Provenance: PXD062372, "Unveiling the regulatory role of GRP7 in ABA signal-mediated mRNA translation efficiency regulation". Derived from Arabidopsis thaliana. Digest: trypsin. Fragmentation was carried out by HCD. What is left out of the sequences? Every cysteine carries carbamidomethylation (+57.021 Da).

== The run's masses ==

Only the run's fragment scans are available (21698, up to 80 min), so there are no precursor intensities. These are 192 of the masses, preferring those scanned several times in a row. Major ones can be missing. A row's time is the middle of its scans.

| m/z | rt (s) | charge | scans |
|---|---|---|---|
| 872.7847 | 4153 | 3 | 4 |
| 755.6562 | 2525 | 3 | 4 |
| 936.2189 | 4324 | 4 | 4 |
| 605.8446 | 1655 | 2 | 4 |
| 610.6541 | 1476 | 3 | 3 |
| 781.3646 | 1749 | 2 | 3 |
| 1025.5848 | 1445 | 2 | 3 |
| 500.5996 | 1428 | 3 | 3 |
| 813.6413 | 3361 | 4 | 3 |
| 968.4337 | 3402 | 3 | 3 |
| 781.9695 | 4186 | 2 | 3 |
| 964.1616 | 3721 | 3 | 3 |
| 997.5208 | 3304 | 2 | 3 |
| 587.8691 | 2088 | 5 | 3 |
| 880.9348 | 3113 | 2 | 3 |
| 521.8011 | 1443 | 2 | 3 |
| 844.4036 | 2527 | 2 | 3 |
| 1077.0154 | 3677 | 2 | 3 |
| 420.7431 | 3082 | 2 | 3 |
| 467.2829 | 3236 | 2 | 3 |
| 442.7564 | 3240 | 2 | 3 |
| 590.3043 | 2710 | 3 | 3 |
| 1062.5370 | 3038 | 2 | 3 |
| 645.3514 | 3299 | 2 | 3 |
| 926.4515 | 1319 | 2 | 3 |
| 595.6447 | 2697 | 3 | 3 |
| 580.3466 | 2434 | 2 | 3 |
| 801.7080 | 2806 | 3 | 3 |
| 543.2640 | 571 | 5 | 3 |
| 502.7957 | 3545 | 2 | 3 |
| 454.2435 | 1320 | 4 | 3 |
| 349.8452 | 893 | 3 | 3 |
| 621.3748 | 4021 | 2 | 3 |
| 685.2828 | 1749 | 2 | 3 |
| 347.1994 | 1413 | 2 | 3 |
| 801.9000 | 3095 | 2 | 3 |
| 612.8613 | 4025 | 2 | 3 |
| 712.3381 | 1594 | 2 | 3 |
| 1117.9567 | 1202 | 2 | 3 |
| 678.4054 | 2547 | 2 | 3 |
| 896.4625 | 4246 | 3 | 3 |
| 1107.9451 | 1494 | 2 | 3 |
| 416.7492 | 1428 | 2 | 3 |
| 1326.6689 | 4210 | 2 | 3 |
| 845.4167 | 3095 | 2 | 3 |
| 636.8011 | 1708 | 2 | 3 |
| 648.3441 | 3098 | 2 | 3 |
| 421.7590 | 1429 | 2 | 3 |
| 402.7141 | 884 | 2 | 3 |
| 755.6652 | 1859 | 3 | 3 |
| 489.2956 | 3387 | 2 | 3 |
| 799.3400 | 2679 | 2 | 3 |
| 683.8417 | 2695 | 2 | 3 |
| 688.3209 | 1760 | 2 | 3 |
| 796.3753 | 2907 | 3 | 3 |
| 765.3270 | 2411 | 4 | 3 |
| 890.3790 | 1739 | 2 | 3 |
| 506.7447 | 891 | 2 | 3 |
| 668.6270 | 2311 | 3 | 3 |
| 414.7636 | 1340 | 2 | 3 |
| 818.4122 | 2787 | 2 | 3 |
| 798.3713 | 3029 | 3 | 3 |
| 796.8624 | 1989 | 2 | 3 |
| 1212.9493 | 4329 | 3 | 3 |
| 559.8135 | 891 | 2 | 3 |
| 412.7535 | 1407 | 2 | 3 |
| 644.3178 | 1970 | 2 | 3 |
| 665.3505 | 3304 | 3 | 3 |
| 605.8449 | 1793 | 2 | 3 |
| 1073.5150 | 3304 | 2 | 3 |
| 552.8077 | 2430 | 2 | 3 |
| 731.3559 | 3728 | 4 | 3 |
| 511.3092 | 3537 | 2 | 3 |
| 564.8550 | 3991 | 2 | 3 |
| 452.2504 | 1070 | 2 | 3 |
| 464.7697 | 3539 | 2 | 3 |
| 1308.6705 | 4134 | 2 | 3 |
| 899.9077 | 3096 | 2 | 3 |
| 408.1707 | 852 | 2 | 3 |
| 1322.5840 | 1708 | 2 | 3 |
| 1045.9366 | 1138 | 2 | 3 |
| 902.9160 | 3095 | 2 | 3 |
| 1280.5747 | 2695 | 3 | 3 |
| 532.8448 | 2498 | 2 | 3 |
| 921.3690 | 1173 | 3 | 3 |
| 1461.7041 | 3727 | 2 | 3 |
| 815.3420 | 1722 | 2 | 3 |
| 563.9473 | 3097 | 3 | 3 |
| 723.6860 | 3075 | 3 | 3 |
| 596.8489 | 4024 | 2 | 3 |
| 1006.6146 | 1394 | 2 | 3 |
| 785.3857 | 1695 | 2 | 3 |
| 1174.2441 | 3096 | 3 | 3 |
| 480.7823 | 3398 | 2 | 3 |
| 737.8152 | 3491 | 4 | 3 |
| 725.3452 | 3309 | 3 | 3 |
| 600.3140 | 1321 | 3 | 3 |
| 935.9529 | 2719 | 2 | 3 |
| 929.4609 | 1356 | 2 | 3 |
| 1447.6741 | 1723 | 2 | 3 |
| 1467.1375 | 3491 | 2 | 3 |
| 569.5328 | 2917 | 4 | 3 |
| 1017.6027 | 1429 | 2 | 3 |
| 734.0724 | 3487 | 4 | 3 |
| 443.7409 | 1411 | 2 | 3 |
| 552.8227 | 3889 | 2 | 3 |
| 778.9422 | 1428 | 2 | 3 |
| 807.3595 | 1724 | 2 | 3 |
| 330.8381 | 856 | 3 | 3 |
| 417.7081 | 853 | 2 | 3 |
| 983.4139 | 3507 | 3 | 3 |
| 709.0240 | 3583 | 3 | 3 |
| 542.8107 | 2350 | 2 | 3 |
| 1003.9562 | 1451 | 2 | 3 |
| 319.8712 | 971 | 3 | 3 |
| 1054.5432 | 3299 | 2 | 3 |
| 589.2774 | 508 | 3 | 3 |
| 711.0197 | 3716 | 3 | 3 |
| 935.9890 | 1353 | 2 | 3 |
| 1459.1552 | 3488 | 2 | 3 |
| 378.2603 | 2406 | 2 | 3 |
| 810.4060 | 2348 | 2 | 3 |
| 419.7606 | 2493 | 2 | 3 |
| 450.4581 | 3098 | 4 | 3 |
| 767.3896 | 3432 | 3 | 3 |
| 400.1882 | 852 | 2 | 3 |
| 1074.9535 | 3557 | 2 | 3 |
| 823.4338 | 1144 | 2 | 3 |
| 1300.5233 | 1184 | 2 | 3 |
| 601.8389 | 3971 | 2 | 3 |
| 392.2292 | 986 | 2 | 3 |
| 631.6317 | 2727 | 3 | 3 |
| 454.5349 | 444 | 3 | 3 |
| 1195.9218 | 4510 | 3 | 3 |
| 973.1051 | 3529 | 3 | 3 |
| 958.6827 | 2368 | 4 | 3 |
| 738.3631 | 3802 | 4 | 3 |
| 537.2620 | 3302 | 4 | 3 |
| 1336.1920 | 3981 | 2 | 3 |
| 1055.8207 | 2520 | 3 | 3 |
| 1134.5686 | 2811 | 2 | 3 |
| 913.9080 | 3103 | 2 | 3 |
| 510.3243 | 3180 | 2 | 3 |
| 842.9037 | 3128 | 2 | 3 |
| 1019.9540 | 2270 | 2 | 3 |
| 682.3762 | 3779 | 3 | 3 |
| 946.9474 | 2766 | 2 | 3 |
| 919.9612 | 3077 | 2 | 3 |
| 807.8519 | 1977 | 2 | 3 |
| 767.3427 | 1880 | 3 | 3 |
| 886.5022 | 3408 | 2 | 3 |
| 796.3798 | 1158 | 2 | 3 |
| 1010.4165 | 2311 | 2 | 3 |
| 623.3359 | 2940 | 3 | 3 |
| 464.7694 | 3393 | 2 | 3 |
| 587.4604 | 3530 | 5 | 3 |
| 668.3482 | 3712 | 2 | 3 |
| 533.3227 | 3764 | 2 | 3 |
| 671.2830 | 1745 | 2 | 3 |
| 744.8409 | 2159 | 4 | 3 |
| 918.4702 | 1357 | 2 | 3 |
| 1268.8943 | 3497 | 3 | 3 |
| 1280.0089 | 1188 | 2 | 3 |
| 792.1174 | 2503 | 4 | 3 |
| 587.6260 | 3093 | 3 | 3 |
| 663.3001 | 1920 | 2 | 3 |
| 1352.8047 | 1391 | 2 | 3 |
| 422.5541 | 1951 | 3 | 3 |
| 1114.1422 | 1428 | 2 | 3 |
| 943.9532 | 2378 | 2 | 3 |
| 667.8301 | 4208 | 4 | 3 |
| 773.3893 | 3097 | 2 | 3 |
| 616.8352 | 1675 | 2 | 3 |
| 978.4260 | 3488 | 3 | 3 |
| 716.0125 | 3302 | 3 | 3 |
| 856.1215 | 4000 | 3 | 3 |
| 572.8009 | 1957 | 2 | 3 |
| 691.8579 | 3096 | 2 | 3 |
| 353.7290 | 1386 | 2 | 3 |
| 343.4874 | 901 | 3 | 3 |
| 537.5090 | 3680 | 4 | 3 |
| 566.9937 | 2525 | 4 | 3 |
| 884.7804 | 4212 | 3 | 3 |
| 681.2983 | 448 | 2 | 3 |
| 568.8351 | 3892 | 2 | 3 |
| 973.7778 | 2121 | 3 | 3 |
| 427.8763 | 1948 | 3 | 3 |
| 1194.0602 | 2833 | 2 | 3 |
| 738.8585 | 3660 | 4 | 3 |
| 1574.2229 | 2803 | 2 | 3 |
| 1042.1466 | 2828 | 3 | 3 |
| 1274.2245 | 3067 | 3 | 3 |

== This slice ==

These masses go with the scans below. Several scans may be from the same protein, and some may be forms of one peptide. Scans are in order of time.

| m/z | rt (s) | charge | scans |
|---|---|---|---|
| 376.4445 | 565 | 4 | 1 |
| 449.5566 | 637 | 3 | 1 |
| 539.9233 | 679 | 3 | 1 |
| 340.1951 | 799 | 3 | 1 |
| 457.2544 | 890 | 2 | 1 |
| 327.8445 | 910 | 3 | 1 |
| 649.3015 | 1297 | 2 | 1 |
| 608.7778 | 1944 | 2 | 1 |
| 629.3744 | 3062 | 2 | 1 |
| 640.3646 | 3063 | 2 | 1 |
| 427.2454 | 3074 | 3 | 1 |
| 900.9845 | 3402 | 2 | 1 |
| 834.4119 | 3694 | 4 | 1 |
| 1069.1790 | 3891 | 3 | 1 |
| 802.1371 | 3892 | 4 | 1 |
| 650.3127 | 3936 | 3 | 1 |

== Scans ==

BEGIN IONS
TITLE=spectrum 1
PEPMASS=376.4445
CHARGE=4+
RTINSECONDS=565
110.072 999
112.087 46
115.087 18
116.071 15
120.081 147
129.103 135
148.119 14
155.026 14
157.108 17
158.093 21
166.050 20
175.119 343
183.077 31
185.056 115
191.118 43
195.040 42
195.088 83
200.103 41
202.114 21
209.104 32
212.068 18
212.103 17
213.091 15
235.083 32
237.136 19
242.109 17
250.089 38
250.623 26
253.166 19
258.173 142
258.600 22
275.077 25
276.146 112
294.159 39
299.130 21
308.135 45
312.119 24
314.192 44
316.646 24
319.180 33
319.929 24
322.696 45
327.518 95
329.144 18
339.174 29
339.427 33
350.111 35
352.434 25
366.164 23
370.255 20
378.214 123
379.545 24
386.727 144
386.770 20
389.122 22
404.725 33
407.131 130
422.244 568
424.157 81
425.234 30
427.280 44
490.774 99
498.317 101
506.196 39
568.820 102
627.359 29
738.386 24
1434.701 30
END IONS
Peak labels:
H immonium: 110.072
y7++: 422.244
y1: 175.119
y6++: 386.727
y4++: 258.173
b4-NH3: 407.131
y6-NH3++: 378.214
y10++: 568.820
y4-NH3: 498.317
y8++: 490.774
y8+++: 327.518
internal HG: 195.088
b4: 424.157
R-NH3 immonium: 112.087
y5++: 322.696
y2-NH3: 314.192
y3-NH3: 427.280
internal AQ: 200.103
b5-NH3: 506.196
internal HGV: 294.159
b3-NH3: 350.111
y11++++: 319.180
internal HA: 209.104
y11+++: 425.234
y5-NH3: 627.359
y10+++: 379.545
b7++: 366.164
y1-NH3: 158.093
internal VH: 237.136
b2-H2O: 212.068
internal AQE: 329.144
y1-H2O: 157.108
ID: DNHGVHAQEALRR
Probability correct: 0.99
Source protein: Large ribosomal subunit protein uL16x (RPL10C, Q93W22)

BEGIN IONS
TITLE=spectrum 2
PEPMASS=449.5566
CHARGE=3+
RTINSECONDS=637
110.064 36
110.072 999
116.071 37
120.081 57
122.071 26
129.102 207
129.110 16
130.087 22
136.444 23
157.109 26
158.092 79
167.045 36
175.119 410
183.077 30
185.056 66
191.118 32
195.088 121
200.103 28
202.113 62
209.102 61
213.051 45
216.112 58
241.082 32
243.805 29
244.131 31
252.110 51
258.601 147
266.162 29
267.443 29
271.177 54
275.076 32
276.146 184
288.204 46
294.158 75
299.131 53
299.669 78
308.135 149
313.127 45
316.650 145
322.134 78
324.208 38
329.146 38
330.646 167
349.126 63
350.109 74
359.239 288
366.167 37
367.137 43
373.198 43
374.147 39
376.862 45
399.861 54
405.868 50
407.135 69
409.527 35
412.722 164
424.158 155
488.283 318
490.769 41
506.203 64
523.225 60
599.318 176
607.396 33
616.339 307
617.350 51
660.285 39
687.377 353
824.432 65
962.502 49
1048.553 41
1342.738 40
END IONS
Compared with scan 1, this peptide measures about 156.10 Da lighter. Recurring here: scan 1's b4, b7++ and y1. Shifted by that mass, divided by the ion's charge: that scan's y8++ to 412.722 (y7++ here), y10++ to 490.769 (y9++ here), y11+++ to 373.198 (y10+++ here).
Peak labels:
H immonium: 110.072
y1: 175.119
y6: 687.377
y4: 488.283
y5: 616.339
y3: 359.239
y5-NH3: 599.318
b6++: 330.646
y7++: 412.722
b4: 424.158
internal HG: 195.088
y1-NH3: 158.092
y5-H2O++: 299.669
b6-NH3++: 322.134
internal HGV: 294.158
b3-NH3: 350.109
b4-NH3: 407.135
y7: 824.432
b5-NH3: 506.203
b3-H2O: 349.126
internal HA: 209.102
b5: 523.225
y2-NH3: 271.177
internal NH: 252.110
y9-H2O: 962.502
y2: 288.204
b2-NH3: 213.051
b3: 367.137
y10+++: 373.198
y9++: 490.769
b6: 660.285
internal AQE: 329.146
b7++: 366.167
internal AQ: 200.103
y1-H2O: 157.109
ID: DNHGVHAQEALR
Probability correct: 0.99
Source protein: Large ribosomal subunit protein uL16x (RPL10C, Q93W22)

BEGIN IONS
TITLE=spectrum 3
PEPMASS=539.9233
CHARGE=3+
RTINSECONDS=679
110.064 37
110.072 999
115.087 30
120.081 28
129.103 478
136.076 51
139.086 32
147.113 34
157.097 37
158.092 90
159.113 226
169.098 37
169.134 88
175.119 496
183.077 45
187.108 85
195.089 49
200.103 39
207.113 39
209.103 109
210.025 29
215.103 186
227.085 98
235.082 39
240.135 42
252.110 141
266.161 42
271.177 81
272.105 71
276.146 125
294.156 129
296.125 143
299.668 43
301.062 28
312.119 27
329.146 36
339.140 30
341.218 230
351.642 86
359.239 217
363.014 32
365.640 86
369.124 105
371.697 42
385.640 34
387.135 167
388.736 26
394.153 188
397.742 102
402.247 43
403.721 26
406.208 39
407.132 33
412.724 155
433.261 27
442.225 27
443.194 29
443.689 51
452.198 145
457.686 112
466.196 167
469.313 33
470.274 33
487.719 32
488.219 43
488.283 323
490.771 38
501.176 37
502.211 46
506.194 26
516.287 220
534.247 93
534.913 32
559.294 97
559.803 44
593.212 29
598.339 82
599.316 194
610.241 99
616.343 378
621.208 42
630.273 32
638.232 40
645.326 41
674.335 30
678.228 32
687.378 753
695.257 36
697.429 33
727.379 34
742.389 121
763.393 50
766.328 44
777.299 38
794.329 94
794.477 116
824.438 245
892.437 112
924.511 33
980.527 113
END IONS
Peak labels:
H immonium: 110.072
y6: 687.378
y1: 175.119
internal GV-CO: 129.103
y5: 616.343
y4: 488.283
y7: 824.438
y3: 359.239
y5-NH3: 599.316
b3-NH3: 387.135
b8++: 466.196
y7++: 412.724
internal HGV: 294.156
y9: 980.527
b8-NH3++: 457.686
internal HA: 209.103
a5: 610.241
y10++: 559.294
b7: 794.329
prec-NH3+++: 534.247
y1-NH3: 158.092
y2-NH3: 271.177
b2-NH3: 272.105
internal HG: 195.089
a7: 766.328
y5-H2O++: 299.668
b5-NH3: 621.208
b5: 638.232
internal AQ: 200.103
internal N[-17.0265]H: 235.082
y9++: 490.771
b7-NH3: 777.299
b4: 501.176
internal GV: 157.097
internal AQE: 329.146
b6: 695.257
internal DN[-17.0265]HG: 407.132
y4-H2O: 470.274
b6-NH3: 678.228
y7-H2O++: 403.721
ID: CKDN[-17.0265]HGVHAQEALR
Probability correct: 0.35
Source protein: Large ribosomal subunit protein uL16x (RPL10C, Q93W22), if the peptide is right

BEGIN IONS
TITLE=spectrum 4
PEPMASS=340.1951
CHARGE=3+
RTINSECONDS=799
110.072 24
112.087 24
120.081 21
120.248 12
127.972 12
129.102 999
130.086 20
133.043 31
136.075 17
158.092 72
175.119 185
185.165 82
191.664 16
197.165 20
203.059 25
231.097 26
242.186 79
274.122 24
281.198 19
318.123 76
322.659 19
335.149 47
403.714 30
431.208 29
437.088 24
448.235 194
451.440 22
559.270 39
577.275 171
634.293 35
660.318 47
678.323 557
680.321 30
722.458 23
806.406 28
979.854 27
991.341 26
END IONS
Peak labels:
y5: 678.323
y3: 448.235
y1: 175.119
y4: 577.275
a2: 185.165
internal LK: 242.186
y2-NH3: 318.123
y1-NH3: 158.092
y2: 335.149
y5-H2O: 660.318
y4-H2O: 559.270
C(cam) immonium: 133.043
y6++: 403.714
y3-NH3: 431.208
internal TE: 231.097
internal LC: 274.122
R-NH3 immonium: 112.087
ID: VLKTELCR
Probability correct: 0.99
Source protein: Large ribosomal subunit protein eL24y (RPL24B, P38666) (or a close relative)

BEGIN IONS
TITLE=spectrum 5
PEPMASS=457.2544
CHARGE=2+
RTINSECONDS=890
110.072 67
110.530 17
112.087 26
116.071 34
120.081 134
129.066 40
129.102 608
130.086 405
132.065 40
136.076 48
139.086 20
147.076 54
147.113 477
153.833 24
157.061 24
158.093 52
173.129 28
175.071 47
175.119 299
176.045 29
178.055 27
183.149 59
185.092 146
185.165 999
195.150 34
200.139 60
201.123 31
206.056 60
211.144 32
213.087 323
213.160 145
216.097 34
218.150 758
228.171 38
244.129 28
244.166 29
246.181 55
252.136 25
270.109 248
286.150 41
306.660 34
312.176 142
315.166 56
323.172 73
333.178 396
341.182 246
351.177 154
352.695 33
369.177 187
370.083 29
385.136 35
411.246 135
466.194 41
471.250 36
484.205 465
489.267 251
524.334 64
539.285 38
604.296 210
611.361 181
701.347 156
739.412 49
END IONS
Peak labels:
a2: 185.165
y2: 218.150
y1-H2O: 129.102
y1: 147.113
internal PDGVN[+0.9840]: 484.205
y1-NH3: 130.086
y3: 333.178
internal PD: 213.087
y5: 489.267
internal PDG: 270.109
y6: 604.296
internal VPDG: 369.177
y7: 701.347
y7++: 351.177
internal PD-CO: 185.092
b2: 213.160
y2-H2O: 200.139
y3-H2O: 315.166
b2-H2O: 195.150
y2-NH3: 201.123
ID: IVPDGVN[+0.9840]AK
Probability correct: 0.99
Source protein: Large ribosomal subunit protein uL16x (RPL10C, Q93W22) (or a close relative)

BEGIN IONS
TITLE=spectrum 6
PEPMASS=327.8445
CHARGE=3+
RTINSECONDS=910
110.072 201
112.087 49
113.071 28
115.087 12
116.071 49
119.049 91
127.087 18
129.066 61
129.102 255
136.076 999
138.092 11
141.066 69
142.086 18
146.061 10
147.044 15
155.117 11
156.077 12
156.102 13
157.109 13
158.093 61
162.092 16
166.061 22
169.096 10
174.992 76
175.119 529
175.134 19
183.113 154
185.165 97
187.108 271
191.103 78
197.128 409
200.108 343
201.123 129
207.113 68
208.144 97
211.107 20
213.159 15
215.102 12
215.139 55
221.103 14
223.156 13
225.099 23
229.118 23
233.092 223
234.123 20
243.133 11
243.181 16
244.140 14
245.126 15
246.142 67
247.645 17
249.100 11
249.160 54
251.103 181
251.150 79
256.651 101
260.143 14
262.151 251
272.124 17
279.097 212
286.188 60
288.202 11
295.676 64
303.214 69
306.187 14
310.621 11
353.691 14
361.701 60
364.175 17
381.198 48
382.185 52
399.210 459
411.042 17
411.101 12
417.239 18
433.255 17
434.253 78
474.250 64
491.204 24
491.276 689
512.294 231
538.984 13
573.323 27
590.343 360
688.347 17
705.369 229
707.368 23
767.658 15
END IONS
Peak labels:
Y immonium: 136.076
y4: 491.276
y1: 175.119
y5: 590.343
y6: 705.369
y3: 434.253
y2: 303.214
y4++: 246.142
y5++: 295.676
y4-NH3: 474.250
y1-NH3: 158.093
y2-NH3: 286.188
a2: 249.160
R-NH3 immonium: 112.087
y5-NH3: 573.323
y6-NH3: 688.347
internal DVG: 272.124
y1-H2O: 157.109
ID: IYDVGMKR
Probability correct: 0.99
Source protein: Large ribosomal subunit protein uL16x (RPL10C, Q93W22) (or a close relative)

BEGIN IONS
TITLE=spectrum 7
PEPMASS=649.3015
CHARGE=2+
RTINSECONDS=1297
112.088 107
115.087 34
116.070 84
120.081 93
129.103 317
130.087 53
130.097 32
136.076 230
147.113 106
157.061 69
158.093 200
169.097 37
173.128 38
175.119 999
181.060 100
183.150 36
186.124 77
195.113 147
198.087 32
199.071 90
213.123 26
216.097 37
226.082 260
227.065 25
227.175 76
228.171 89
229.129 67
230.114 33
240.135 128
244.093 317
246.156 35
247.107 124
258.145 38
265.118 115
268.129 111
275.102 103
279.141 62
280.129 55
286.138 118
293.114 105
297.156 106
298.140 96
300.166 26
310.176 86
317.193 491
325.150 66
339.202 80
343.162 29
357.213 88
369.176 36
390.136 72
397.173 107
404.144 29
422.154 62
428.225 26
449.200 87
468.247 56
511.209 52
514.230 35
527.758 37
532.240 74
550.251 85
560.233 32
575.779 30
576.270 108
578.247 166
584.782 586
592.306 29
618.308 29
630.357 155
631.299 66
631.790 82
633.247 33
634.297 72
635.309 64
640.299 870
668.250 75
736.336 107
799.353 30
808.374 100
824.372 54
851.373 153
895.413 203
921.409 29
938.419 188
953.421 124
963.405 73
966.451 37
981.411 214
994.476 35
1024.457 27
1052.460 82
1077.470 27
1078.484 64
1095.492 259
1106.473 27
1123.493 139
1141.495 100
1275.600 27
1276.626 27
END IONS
Peak labels:
y1: 175.119
prec-H2O++: 640.299
y11++: 584.782
y3: 317.193
b2: 244.093
b2-H2O: 226.082
a11: 1095.492
b9: 981.411
y1-NH3: 158.093
y9-NH3: 938.419
y6: 630.357
b11: 1123.493
a9: 953.421
y11-NH3++: 576.270
R-NH3 immonium: 112.088
b10: 1052.460
b6: 668.250
b9-H2O: 963.405
y2-NH3: 229.129
b3-H2O: 325.150
a2: 216.097
y10++: 527.758
y2: 246.156
y11-H2O++: 575.779
b3: 343.162
a10: 1024.457
y3-NH3: 300.166
y4-H2O: 428.225
b2-NH3: 227.065
ID: ENVSSEALEAAR with a sodium ion in place of a proton (+21.982 Da) (unlocalised)
Probability correct: 0.90
Source protein: Large ribosomal subunit protein uL16x (RPL10C, Q93W22) (or a close relative)

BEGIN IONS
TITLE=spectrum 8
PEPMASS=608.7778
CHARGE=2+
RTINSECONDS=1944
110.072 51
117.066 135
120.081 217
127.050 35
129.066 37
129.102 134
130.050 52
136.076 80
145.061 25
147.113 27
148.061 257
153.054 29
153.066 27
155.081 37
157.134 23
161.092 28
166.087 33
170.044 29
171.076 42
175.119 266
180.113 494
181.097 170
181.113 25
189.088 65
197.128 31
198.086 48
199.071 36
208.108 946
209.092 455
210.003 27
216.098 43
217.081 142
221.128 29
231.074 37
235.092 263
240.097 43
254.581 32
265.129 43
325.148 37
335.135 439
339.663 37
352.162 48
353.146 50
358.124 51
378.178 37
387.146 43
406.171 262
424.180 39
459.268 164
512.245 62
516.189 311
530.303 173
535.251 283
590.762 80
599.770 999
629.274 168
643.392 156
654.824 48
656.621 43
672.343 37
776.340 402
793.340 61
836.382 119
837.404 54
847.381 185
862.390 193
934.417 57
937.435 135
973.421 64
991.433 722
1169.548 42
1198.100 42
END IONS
Peak labels:
prec-H2O++: 599.770
b2-H2O: 208.108
y10: 991.433
b2-NH3: 209.092
y7: 776.340
y5: 516.189
F immonium: 120.081
y8: 847.381
y6: 629.274
internal GS-CO: 117.066
internal TS: 189.088
y10-H2O: 973.421
y9: 934.417
y3: 358.124
b4-NH3: 353.146
internal GSA-H2O: 198.086
b4-H2O: 352.162
internal GSA: 216.098
b3-H2O: 265.129
internal TS-H2O: 171.076
b5-NH3: 424.180
internal PG: 155.081
internal GS-H2O: 127.050
y1: 170.044
internal TS-CO: 161.092
internal GS: 145.061
ID: QPGSAFISATSE and a sodium ion in place of a proton (+21.982 Da), position not fixed by the fragments
Probability correct: 0.90
Source protein: Large ribosomal subunit protein uL16x (RPL10C, Q93W22)

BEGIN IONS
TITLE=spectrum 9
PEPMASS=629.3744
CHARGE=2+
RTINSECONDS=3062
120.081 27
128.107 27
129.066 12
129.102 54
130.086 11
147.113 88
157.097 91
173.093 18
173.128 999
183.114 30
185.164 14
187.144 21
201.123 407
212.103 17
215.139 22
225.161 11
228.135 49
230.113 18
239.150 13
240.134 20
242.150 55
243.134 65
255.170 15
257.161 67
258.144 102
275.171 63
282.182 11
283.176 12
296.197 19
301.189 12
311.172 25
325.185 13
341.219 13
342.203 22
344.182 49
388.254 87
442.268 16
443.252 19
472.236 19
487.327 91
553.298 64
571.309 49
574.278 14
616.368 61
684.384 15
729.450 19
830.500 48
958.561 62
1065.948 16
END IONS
Peak labels:
a2: 173.128
b2: 201.123
y2-NH3: 258.144
internal VG: 157.097
y4: 487.327
y1: 147.113
y3: 388.254
y2-H2O: 257.161
internal LE: 243.134
y2: 275.171
y9: 958.561
y5: 616.368
internal IQ: 242.150
y1-H2O: 129.102
internal VGA: 228.135
internal TLE: 344.182
y7: 830.500
b2-H2O: 183.114
internal TL: 215.139
internal LEV: 342.203
internal TL-CO: 187.144
y6: 729.450
internal TLEV: 443.252
internal AT: 173.093
internal GAT: 230.113
internal GAT-H2O: 212.103
y8-H2O++: 442.268
internal VIQ: 341.219
internal GA: 129.066
y1-NH3: 130.086
b3-H2O: 282.182
ID: SIVGATLEVIQK
Probability correct: 0.99
Source protein: Large ribosomal subunit protein eL24y (RPL24B, P38666) (or a close relative)

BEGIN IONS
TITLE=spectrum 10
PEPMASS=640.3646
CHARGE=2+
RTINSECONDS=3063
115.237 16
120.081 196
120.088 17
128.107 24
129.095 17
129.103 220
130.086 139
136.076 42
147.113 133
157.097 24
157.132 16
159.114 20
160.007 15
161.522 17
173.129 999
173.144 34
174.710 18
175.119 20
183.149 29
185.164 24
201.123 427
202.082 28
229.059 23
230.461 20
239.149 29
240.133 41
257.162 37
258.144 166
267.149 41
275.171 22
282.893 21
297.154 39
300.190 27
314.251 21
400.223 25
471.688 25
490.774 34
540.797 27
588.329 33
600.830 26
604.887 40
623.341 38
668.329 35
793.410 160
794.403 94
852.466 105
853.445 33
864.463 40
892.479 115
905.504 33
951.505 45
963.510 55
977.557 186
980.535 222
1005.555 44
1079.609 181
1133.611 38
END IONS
Relative to scan 9, this peptide measures about 21.98 Da heavier. Shared peaks include that scan's b2, y1 and y2. Shifted by that mass: that scan's y7 to 852.466, y9 to 980.535.
Peak labels:
a2: 173.129
b2: 201.123
y9: 980.535
y1-H2O: 129.103
a10: 977.557
y10: 1079.609
y2-NH3: 258.144
b8: 793.410
y1-NH3: 130.086
y1: 147.113
b9: 892.479
y7: 852.466
y9-NH3: 963.510
b10: 1005.555
b11: 1133.611
y2-H2O: 257.162
y9++: 490.774
y8-H2O: 905.504
y11-NH3++: 588.329
b3: 300.190
internal VG: 157.097
y2: 275.171
ID: SIVGATLEVIQK + a sodium ion in place of a proton (+21.982 Da) (site open)
Probability correct: 0.90
Source protein: Large ribosomal subunit protein eL24y (RPL24B, P38666) (or a close relative)

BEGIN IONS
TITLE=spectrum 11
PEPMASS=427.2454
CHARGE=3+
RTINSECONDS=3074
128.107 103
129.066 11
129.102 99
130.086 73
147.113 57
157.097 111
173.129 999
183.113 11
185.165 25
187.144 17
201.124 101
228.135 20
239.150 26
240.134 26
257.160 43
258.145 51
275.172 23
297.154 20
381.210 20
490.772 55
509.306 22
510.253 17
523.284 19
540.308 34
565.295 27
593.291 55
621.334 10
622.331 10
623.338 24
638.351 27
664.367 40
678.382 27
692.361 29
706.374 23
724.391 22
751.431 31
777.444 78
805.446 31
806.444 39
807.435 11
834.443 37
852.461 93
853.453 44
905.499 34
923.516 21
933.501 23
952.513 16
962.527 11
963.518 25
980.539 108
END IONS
The same neutral mass as scan 10, in a different charge state and at about the same time. The peaks in common include scan 10's b2, y1, y2, y9 and y9++.
Peak labels:
a2: 173.129
internal VG: 157.097
y9: 980.539
b2: 201.124
y1-H2O: 129.102
y1-NH3: 130.086
y1: 147.113
y9++: 490.772
y2-NH3: 258.145
y2-H2O: 257.160
y8-H2O: 905.499
y10++: 540.308
y6: 751.431
y5: 638.351
y9-NH3: 963.518
y2: 275.172
y8: 923.516
internal VGA: 228.135
b2-H2O: 183.113
internal GA: 129.066
y9-H2O: 962.527
ID: SIVGATLEVIQK with a sodium ion in place of a proton (+21.982 Da) (unlocalised)
Probability correct: 0.90
Source protein: Large ribosomal subunit protein eL24y (RPL24B, P38666) (or a close relative)

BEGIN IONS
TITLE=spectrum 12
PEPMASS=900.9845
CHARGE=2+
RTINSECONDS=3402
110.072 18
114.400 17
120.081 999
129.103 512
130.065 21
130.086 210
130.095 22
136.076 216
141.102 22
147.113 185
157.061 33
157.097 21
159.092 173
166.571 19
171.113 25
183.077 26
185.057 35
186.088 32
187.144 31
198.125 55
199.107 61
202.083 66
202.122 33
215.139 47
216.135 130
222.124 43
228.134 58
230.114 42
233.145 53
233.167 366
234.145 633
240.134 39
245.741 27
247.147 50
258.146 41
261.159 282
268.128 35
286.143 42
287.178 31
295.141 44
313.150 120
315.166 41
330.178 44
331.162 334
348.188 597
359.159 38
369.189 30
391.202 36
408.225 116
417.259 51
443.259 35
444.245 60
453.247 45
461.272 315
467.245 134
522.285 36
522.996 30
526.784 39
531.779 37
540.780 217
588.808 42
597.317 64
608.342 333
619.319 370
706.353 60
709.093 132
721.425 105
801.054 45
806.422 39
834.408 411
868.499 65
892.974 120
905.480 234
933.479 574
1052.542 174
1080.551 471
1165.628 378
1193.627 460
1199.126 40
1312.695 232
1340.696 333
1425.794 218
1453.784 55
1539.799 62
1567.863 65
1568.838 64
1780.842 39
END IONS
Peak labels:
F immonium: 120.081
y2: 234.145
y3: 348.188
b8: 933.479
y1-H2O: 129.103
b9: 1080.551
b10: 1193.627
b7: 834.408
y10-NH3: 1165.628
b5: 619.319
a2: 233.167
y3-NH3: 331.162
b11: 1340.696
y5: 608.342
y4: 461.272
b2: 261.159
a8: 905.480
a12: 1425.794
b9++: 540.780
y1-NH3: 130.086
y1: 147.113
b8++: 467.245
y2-H2O: 216.135
internal FLF: 408.225
y6: 721.425
internal NS: 202.083
y7: 868.499
b10++: 597.317
y4-NH3: 444.245
b6: 706.353
internal QV: 228.134
b12: 1453.784
b3: 417.259
y3-H2O: 330.178
b10-NH3++: 588.808
internal SQV: 315.166
b9-H2O++: 531.779
y4-H2O: 443.259
ID: FIRSDSQVFLFLNSK
Probability correct: 0.99
Source protein: Large ribosomal subunit protein eL24y (RPL24B, P38666) (or a close relative)

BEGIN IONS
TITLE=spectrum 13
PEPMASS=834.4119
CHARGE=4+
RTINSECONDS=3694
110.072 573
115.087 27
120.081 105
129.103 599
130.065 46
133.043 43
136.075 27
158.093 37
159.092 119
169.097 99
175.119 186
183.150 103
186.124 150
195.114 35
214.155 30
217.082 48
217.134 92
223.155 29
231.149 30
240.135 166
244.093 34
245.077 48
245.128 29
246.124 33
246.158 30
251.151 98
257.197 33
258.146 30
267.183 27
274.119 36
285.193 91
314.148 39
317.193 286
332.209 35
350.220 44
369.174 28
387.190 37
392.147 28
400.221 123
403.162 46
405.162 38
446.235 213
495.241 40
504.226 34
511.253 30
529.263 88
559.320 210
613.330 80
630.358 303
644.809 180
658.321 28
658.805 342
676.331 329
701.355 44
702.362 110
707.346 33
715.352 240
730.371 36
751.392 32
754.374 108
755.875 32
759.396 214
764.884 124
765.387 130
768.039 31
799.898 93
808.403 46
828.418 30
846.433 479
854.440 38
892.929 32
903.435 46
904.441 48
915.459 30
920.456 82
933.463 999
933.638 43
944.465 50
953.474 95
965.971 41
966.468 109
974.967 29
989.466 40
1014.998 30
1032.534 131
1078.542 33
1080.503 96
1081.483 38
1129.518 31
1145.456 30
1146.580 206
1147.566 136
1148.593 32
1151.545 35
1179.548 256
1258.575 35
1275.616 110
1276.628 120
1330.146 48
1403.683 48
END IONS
Peak labels:
y9: 933.463
H immonium: 110.072
y8: 846.433
b11++: 658.805
b6: 676.331
y6: 630.358
y3: 317.193
b10: 1179.548
b12++: 715.352
y7: 759.396
y4: 446.235
y5: 559.320
y11: 1146.580
y1: 175.119
internal EK-H2O: 240.135
b2: 186.124
y10: 1032.534
b13++ isotope: 765.387
b13++: 764.884
b4: 400.221
y12 isotope: 1276.628
W immonium: 159.092
y12: 1275.616
y13++: 702.362
b16++ isotope: 966.468
internal PFCVHL: 754.374
F immonium: 120.081
b2-NH3: 169.097
internal HL: 251.151
b14-NH3++: 799.898
internal FP-CO: 217.134
b3: 285.193
b5: 529.263
b8: 920.456
y6-NH3: 613.330
y17-NH3++: 944.465
internal SE: 217.082
internal DE: 245.077
internal SWE: 403.162
b14++: 808.403
y16++: 903.435
internal VHL: 350.220
C(cam) immonium: 133.043
b16++: 965.971
internal PFC: 405.162
b7++: 387.190
y1-NH3: 158.093
internal SW: 274.119
y12-NH3: 1258.575
b19++: 1151.545
internal PFCV: 504.226
internal EN: 244.093
a3: 257.197
internal SW-CO: 246.124
b13-H2O++: 755.875
b15-NH3++: 892.929
b19+++: 768.039
b5-H2O: 511.253
y8-H2O: 828.418
y9-H2O: 915.459
y2: 246.158
internal EK: 258.146
internal HL-CO: 223.155
internal FP: 245.128
b6-H2O: 658.321
internal DEF: 392.147
b3-H2O: 267.183
ID: KGVDEFPFCVHLVSWEKENVSSEALEAAR selected as M+1
Probability correct: 0.99
Source protein: Large ribosomal subunit protein uL16x (RPL10C, Q93W22) (or a close relative)

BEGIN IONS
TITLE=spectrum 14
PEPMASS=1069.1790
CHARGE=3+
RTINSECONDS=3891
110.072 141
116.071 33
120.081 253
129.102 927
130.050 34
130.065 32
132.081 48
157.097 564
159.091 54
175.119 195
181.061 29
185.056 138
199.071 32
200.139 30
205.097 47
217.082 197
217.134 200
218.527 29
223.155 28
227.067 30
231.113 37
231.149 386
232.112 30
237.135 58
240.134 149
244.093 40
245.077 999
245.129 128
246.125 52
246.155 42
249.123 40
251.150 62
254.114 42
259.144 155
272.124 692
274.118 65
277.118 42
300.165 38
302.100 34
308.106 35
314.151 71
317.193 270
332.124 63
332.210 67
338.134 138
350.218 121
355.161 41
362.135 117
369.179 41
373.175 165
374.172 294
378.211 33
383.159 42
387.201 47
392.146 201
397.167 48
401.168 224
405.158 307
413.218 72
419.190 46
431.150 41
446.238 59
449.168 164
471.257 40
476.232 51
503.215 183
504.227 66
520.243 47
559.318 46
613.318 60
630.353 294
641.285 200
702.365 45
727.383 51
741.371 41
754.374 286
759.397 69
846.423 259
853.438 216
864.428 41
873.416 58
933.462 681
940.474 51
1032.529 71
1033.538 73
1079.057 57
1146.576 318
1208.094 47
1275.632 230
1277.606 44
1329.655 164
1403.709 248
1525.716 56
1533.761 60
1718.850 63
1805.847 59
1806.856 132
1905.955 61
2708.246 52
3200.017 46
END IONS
Compared with scan 7, this peptide measures about 1907.93 Da heavier. Recurring here: scan 7's y1, y2, y3 and y6.
Peak labels:
internal DE: 245.077
a2: 129.102
b3: 272.124
y9: 933.462
b2: 157.097
y11: 1146.576
internal PFC: 405.158
y6: 630.353
internal EFP: 374.172
internal PFCVHL: 754.374
y3: 317.193
y8: 846.423
F immonium: 120.081
y13: 1403.709
y12: 1275.632
b4: 401.168
internal DEF: 392.146
internal FP-CO: 217.134
internal PFCVH: 641.285
internal SE: 217.082
y1: 175.119
y23++: 1329.655
H immonium: 110.072
internal FP: 245.129
internal VHL: 350.218
y10 isotope: 1033.538
y10: 1032.529
y7: 759.397
internal PFCV: 504.227
internal SW: 274.118
y15: 1718.850
internal HL: 251.150
y16: 1805.847
y4: 446.238
internal VH: 237.135
W immonium: 159.091
internal SW-CO: 246.125
internal CVH: 397.167
y5: 559.318
y13++: 702.365
internal EF: 277.118
y2: 246.155
b3-H2O: 254.114
b4-H2O: 383.159
internal EF-CO: 249.123
internal EN: 244.093
internal KENV: 471.257
y3-NH3: 300.165
internal FC: 308.106
internal SE-H2O: 199.071
internal DE-H2O: 227.067
internal HL-CO: 223.155
ID: GVDEFPFCVHLVSWEKENVSSEALEAAR
Probability correct: 0.99
Source protein: Large ribosomal subunit protein uL16x (RPL10C, Q93W22) (or a close relative)

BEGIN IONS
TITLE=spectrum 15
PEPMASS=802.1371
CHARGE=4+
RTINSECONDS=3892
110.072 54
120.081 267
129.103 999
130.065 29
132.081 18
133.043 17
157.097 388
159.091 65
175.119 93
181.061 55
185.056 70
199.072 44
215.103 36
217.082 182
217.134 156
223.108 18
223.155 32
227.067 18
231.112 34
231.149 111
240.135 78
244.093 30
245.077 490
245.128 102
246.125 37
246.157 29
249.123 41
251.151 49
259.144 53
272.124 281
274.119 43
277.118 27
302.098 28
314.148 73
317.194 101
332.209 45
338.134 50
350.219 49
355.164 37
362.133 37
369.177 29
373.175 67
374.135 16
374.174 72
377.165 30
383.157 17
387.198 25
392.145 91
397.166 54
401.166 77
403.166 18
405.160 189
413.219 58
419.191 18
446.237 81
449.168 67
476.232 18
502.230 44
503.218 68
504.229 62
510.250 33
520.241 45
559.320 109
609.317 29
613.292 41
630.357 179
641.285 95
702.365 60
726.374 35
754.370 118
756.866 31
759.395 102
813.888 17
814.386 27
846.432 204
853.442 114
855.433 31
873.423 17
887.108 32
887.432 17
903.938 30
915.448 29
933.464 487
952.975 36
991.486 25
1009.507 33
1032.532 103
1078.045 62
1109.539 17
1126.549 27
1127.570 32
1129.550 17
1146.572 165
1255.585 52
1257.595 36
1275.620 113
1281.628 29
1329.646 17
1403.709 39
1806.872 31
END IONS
The same neutral mass as scan 14, in a different charge state and at about the same time. Shared peaks include scan 14's y8, y9, y10, y11, y12, y13, y13++ and y23++.
Peak labels:
a2: 129.103
internal DE: 245.077
y9: 933.464
b2: 157.097
b3: 272.124
F immonium: 120.081
y8: 846.432
internal PFC: 405.160
internal SE: 217.082
y6: 630.357
y11: 1146.572
internal FP-CO: 217.134
internal PFCVHL: 754.370
y12: 1275.620
y5: 559.320
y10: 1032.532
internal FP: 245.128
y7: 759.395
y3: 317.194
internal PFCVH: 641.285
y1: 175.119
internal DEF: 392.145
y4: 446.237
b4: 401.166
internal EFP: 374.174
a4: 373.175
W immonium: 159.091
internal PFCV: 504.229
y19++: 1078.045
y13++: 702.365
H immonium: 110.072
internal CVH: 397.166
internal VHL: 350.219
internal HL: 251.151
internal VSWE: 502.230
internal SE-H2O: 199.072
internal SW: 274.119
internal EF-CO: 249.123
y13: 1403.709
internal SW-CO: 246.125
y12-H2O: 1257.595
y17++: 952.975
internal VD: 215.103
internal CVHL: 510.250
y18++: 1009.507
internal HL-CO: 223.155
y20++: 1127.570
internal EN: 244.093
y2: 246.157
y9-H2O: 915.448
internal EF: 277.118
internal DE-H2O: 227.067
y23++: 1329.646
y11-NH3: 1129.550
b4-H2O: 383.157
C(cam) immonium: 133.043
internal DEF-H2O: 374.135
ID: GVDEFPFCVHLVSWEKENVSSEALEAAR
Probability correct: 0.99
Source protein: Large ribosomal subunit protein uL16x (RPL10C, Q93W22) (or a close relative)

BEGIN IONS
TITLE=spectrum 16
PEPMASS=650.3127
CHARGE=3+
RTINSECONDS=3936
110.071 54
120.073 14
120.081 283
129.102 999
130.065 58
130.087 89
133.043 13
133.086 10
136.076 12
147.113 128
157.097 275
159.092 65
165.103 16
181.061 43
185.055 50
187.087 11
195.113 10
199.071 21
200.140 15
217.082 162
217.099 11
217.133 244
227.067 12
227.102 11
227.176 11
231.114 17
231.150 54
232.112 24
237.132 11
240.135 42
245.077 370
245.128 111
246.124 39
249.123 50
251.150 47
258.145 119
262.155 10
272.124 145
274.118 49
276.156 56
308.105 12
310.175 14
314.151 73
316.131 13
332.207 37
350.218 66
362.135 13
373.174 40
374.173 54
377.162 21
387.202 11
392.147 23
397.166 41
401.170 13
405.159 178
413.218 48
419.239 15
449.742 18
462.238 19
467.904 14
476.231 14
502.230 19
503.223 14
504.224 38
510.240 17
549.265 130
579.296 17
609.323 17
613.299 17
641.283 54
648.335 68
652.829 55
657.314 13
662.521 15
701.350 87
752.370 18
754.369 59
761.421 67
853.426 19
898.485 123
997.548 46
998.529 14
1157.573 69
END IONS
Against scan 14, the neutral mass is about 1256.60 Da lighter. The peaks in common include scan 14's b2, b3 and b4. Shifted by that mass, divided by the ion's charge: that scan's y13 to 147.113 (y1 here), y23++ to 701.350 (y11++ here).
Peak labels:
a2: 129.102
internal DE: 245.077
F immonium: 120.081
b2: 157.097
internal FP-CO: 217.133
internal PFC: 405.159
internal DE-CO: 217.082
b3: 272.124
y4: 549.265
y1: 147.113
y7: 898.485
y2-H2O: 258.145
internal FP: 245.128
y1-NH3: 130.087
y11++: 701.350
y9: 1157.573
y5: 648.335
y6: 761.421
internal VHL: 350.218
W immonium: 159.092
internal PFCVHL: 754.369
y2: 276.156
y10++: 652.829
internal EFP: 374.173
internal PFCVH: 641.283
H immonium: 110.071
internal SW: 274.118
internal HL: 251.150
y8: 997.548
internal CVH: 397.166
a4: 373.174
internal SW-CO: 246.124
internal PFCV: 504.224
internal DEF: 392.147
y3: 462.238
internal VSWE: 502.230
y7++: 449.742
y9++: 579.296
b4: 401.170
internal WE: 316.131
C(cam) immonium: 133.043
internal DE-H2O: 227.067
internal FC: 308.105
internal VH: 237.132
ID: GVDEFPFCVHLVSWEK
Probability correct: 0.99
Source protein: Large ribosomal subunit protein uL16x (RPL10C, Q93W22) (or a close relative)

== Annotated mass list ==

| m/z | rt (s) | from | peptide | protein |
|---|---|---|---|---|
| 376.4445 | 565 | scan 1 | DNHGVHAQEALRR | RPL10C |
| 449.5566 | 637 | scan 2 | DNHGVHAQEALR | RPL10C |
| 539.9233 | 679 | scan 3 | CKDN[-17.0265]HGVHAQEALR (only a guess) | RPL10C, if the peptide is right |
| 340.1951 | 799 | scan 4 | VLKTELCR | RPL24B (or a close relative) |
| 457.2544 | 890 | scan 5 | IVPDGVN[+0.9840]AK | RPL10C (or a close relative) |
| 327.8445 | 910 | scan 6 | IYDVGMKR | RPL10C (or a close relative) |
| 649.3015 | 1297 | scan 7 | ENVSSEALEAAR and a sodium ion in place of a proton (+21.982 Da), position not fixed by the fragments | RPL10C (or a close relative) |
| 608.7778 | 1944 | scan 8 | QPGSAFISATSE plus a sodium ion in place of a proton (+21.982 Da), site not determined | RPL10C |
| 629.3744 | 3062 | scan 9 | SIVGATLEVIQK | RPL24B (or a close relative) |
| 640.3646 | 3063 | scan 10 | SIVGATLEVIQK plus a sodium ion in place of a proton (+21.982 Da), site not determined | RPL24B (or a close relative) |
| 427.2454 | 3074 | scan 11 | SIVGATLEVIQK with a sodium ion in place of a proton (+21.982 Da) (unlocalised) | RPL24B (or a close relative) |
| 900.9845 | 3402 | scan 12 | FIRSDSQVFLFLNSK | RPL24B (or a close relative) |
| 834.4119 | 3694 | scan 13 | KGVDEFPFCVHLVSWEKENVSSEALEAAR selected as M+1 | RPL10C (or a close relative) |
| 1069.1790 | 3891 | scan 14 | GVDEFPFCVHLVSWEKENVSSEALEAAR | RPL10C (or a close relative) |
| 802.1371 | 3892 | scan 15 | GVDEFPFCVHLVSWEKENVSSEALEAAR | RPL10C (or a close relative) |
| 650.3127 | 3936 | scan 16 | GVDEFPFCVHLVSWEK | RPL10C (or a close relative) |

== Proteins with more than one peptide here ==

- Scans 1, 2, 5, 6, 7, 8, 13, 14, 15 and 16: 9 peptides of Large ribosomal subunit protein uL16x (RPL10C, Q93W22). These scans cover residues 33-69, 142-154, 190-198 and 210-221 of its 221 residues. 6 of the peptides could also come from a close relative. Scan 3 may belong here too.
- Scans 4, 9, 10, 11 and 12: 3 peptides of Large ribosomal subunit protein eL24y (RPL24B, P38666). These scans cover residues 2-9, 23-37 and 84-95 of its 163 residues. Each could also come from a close relative.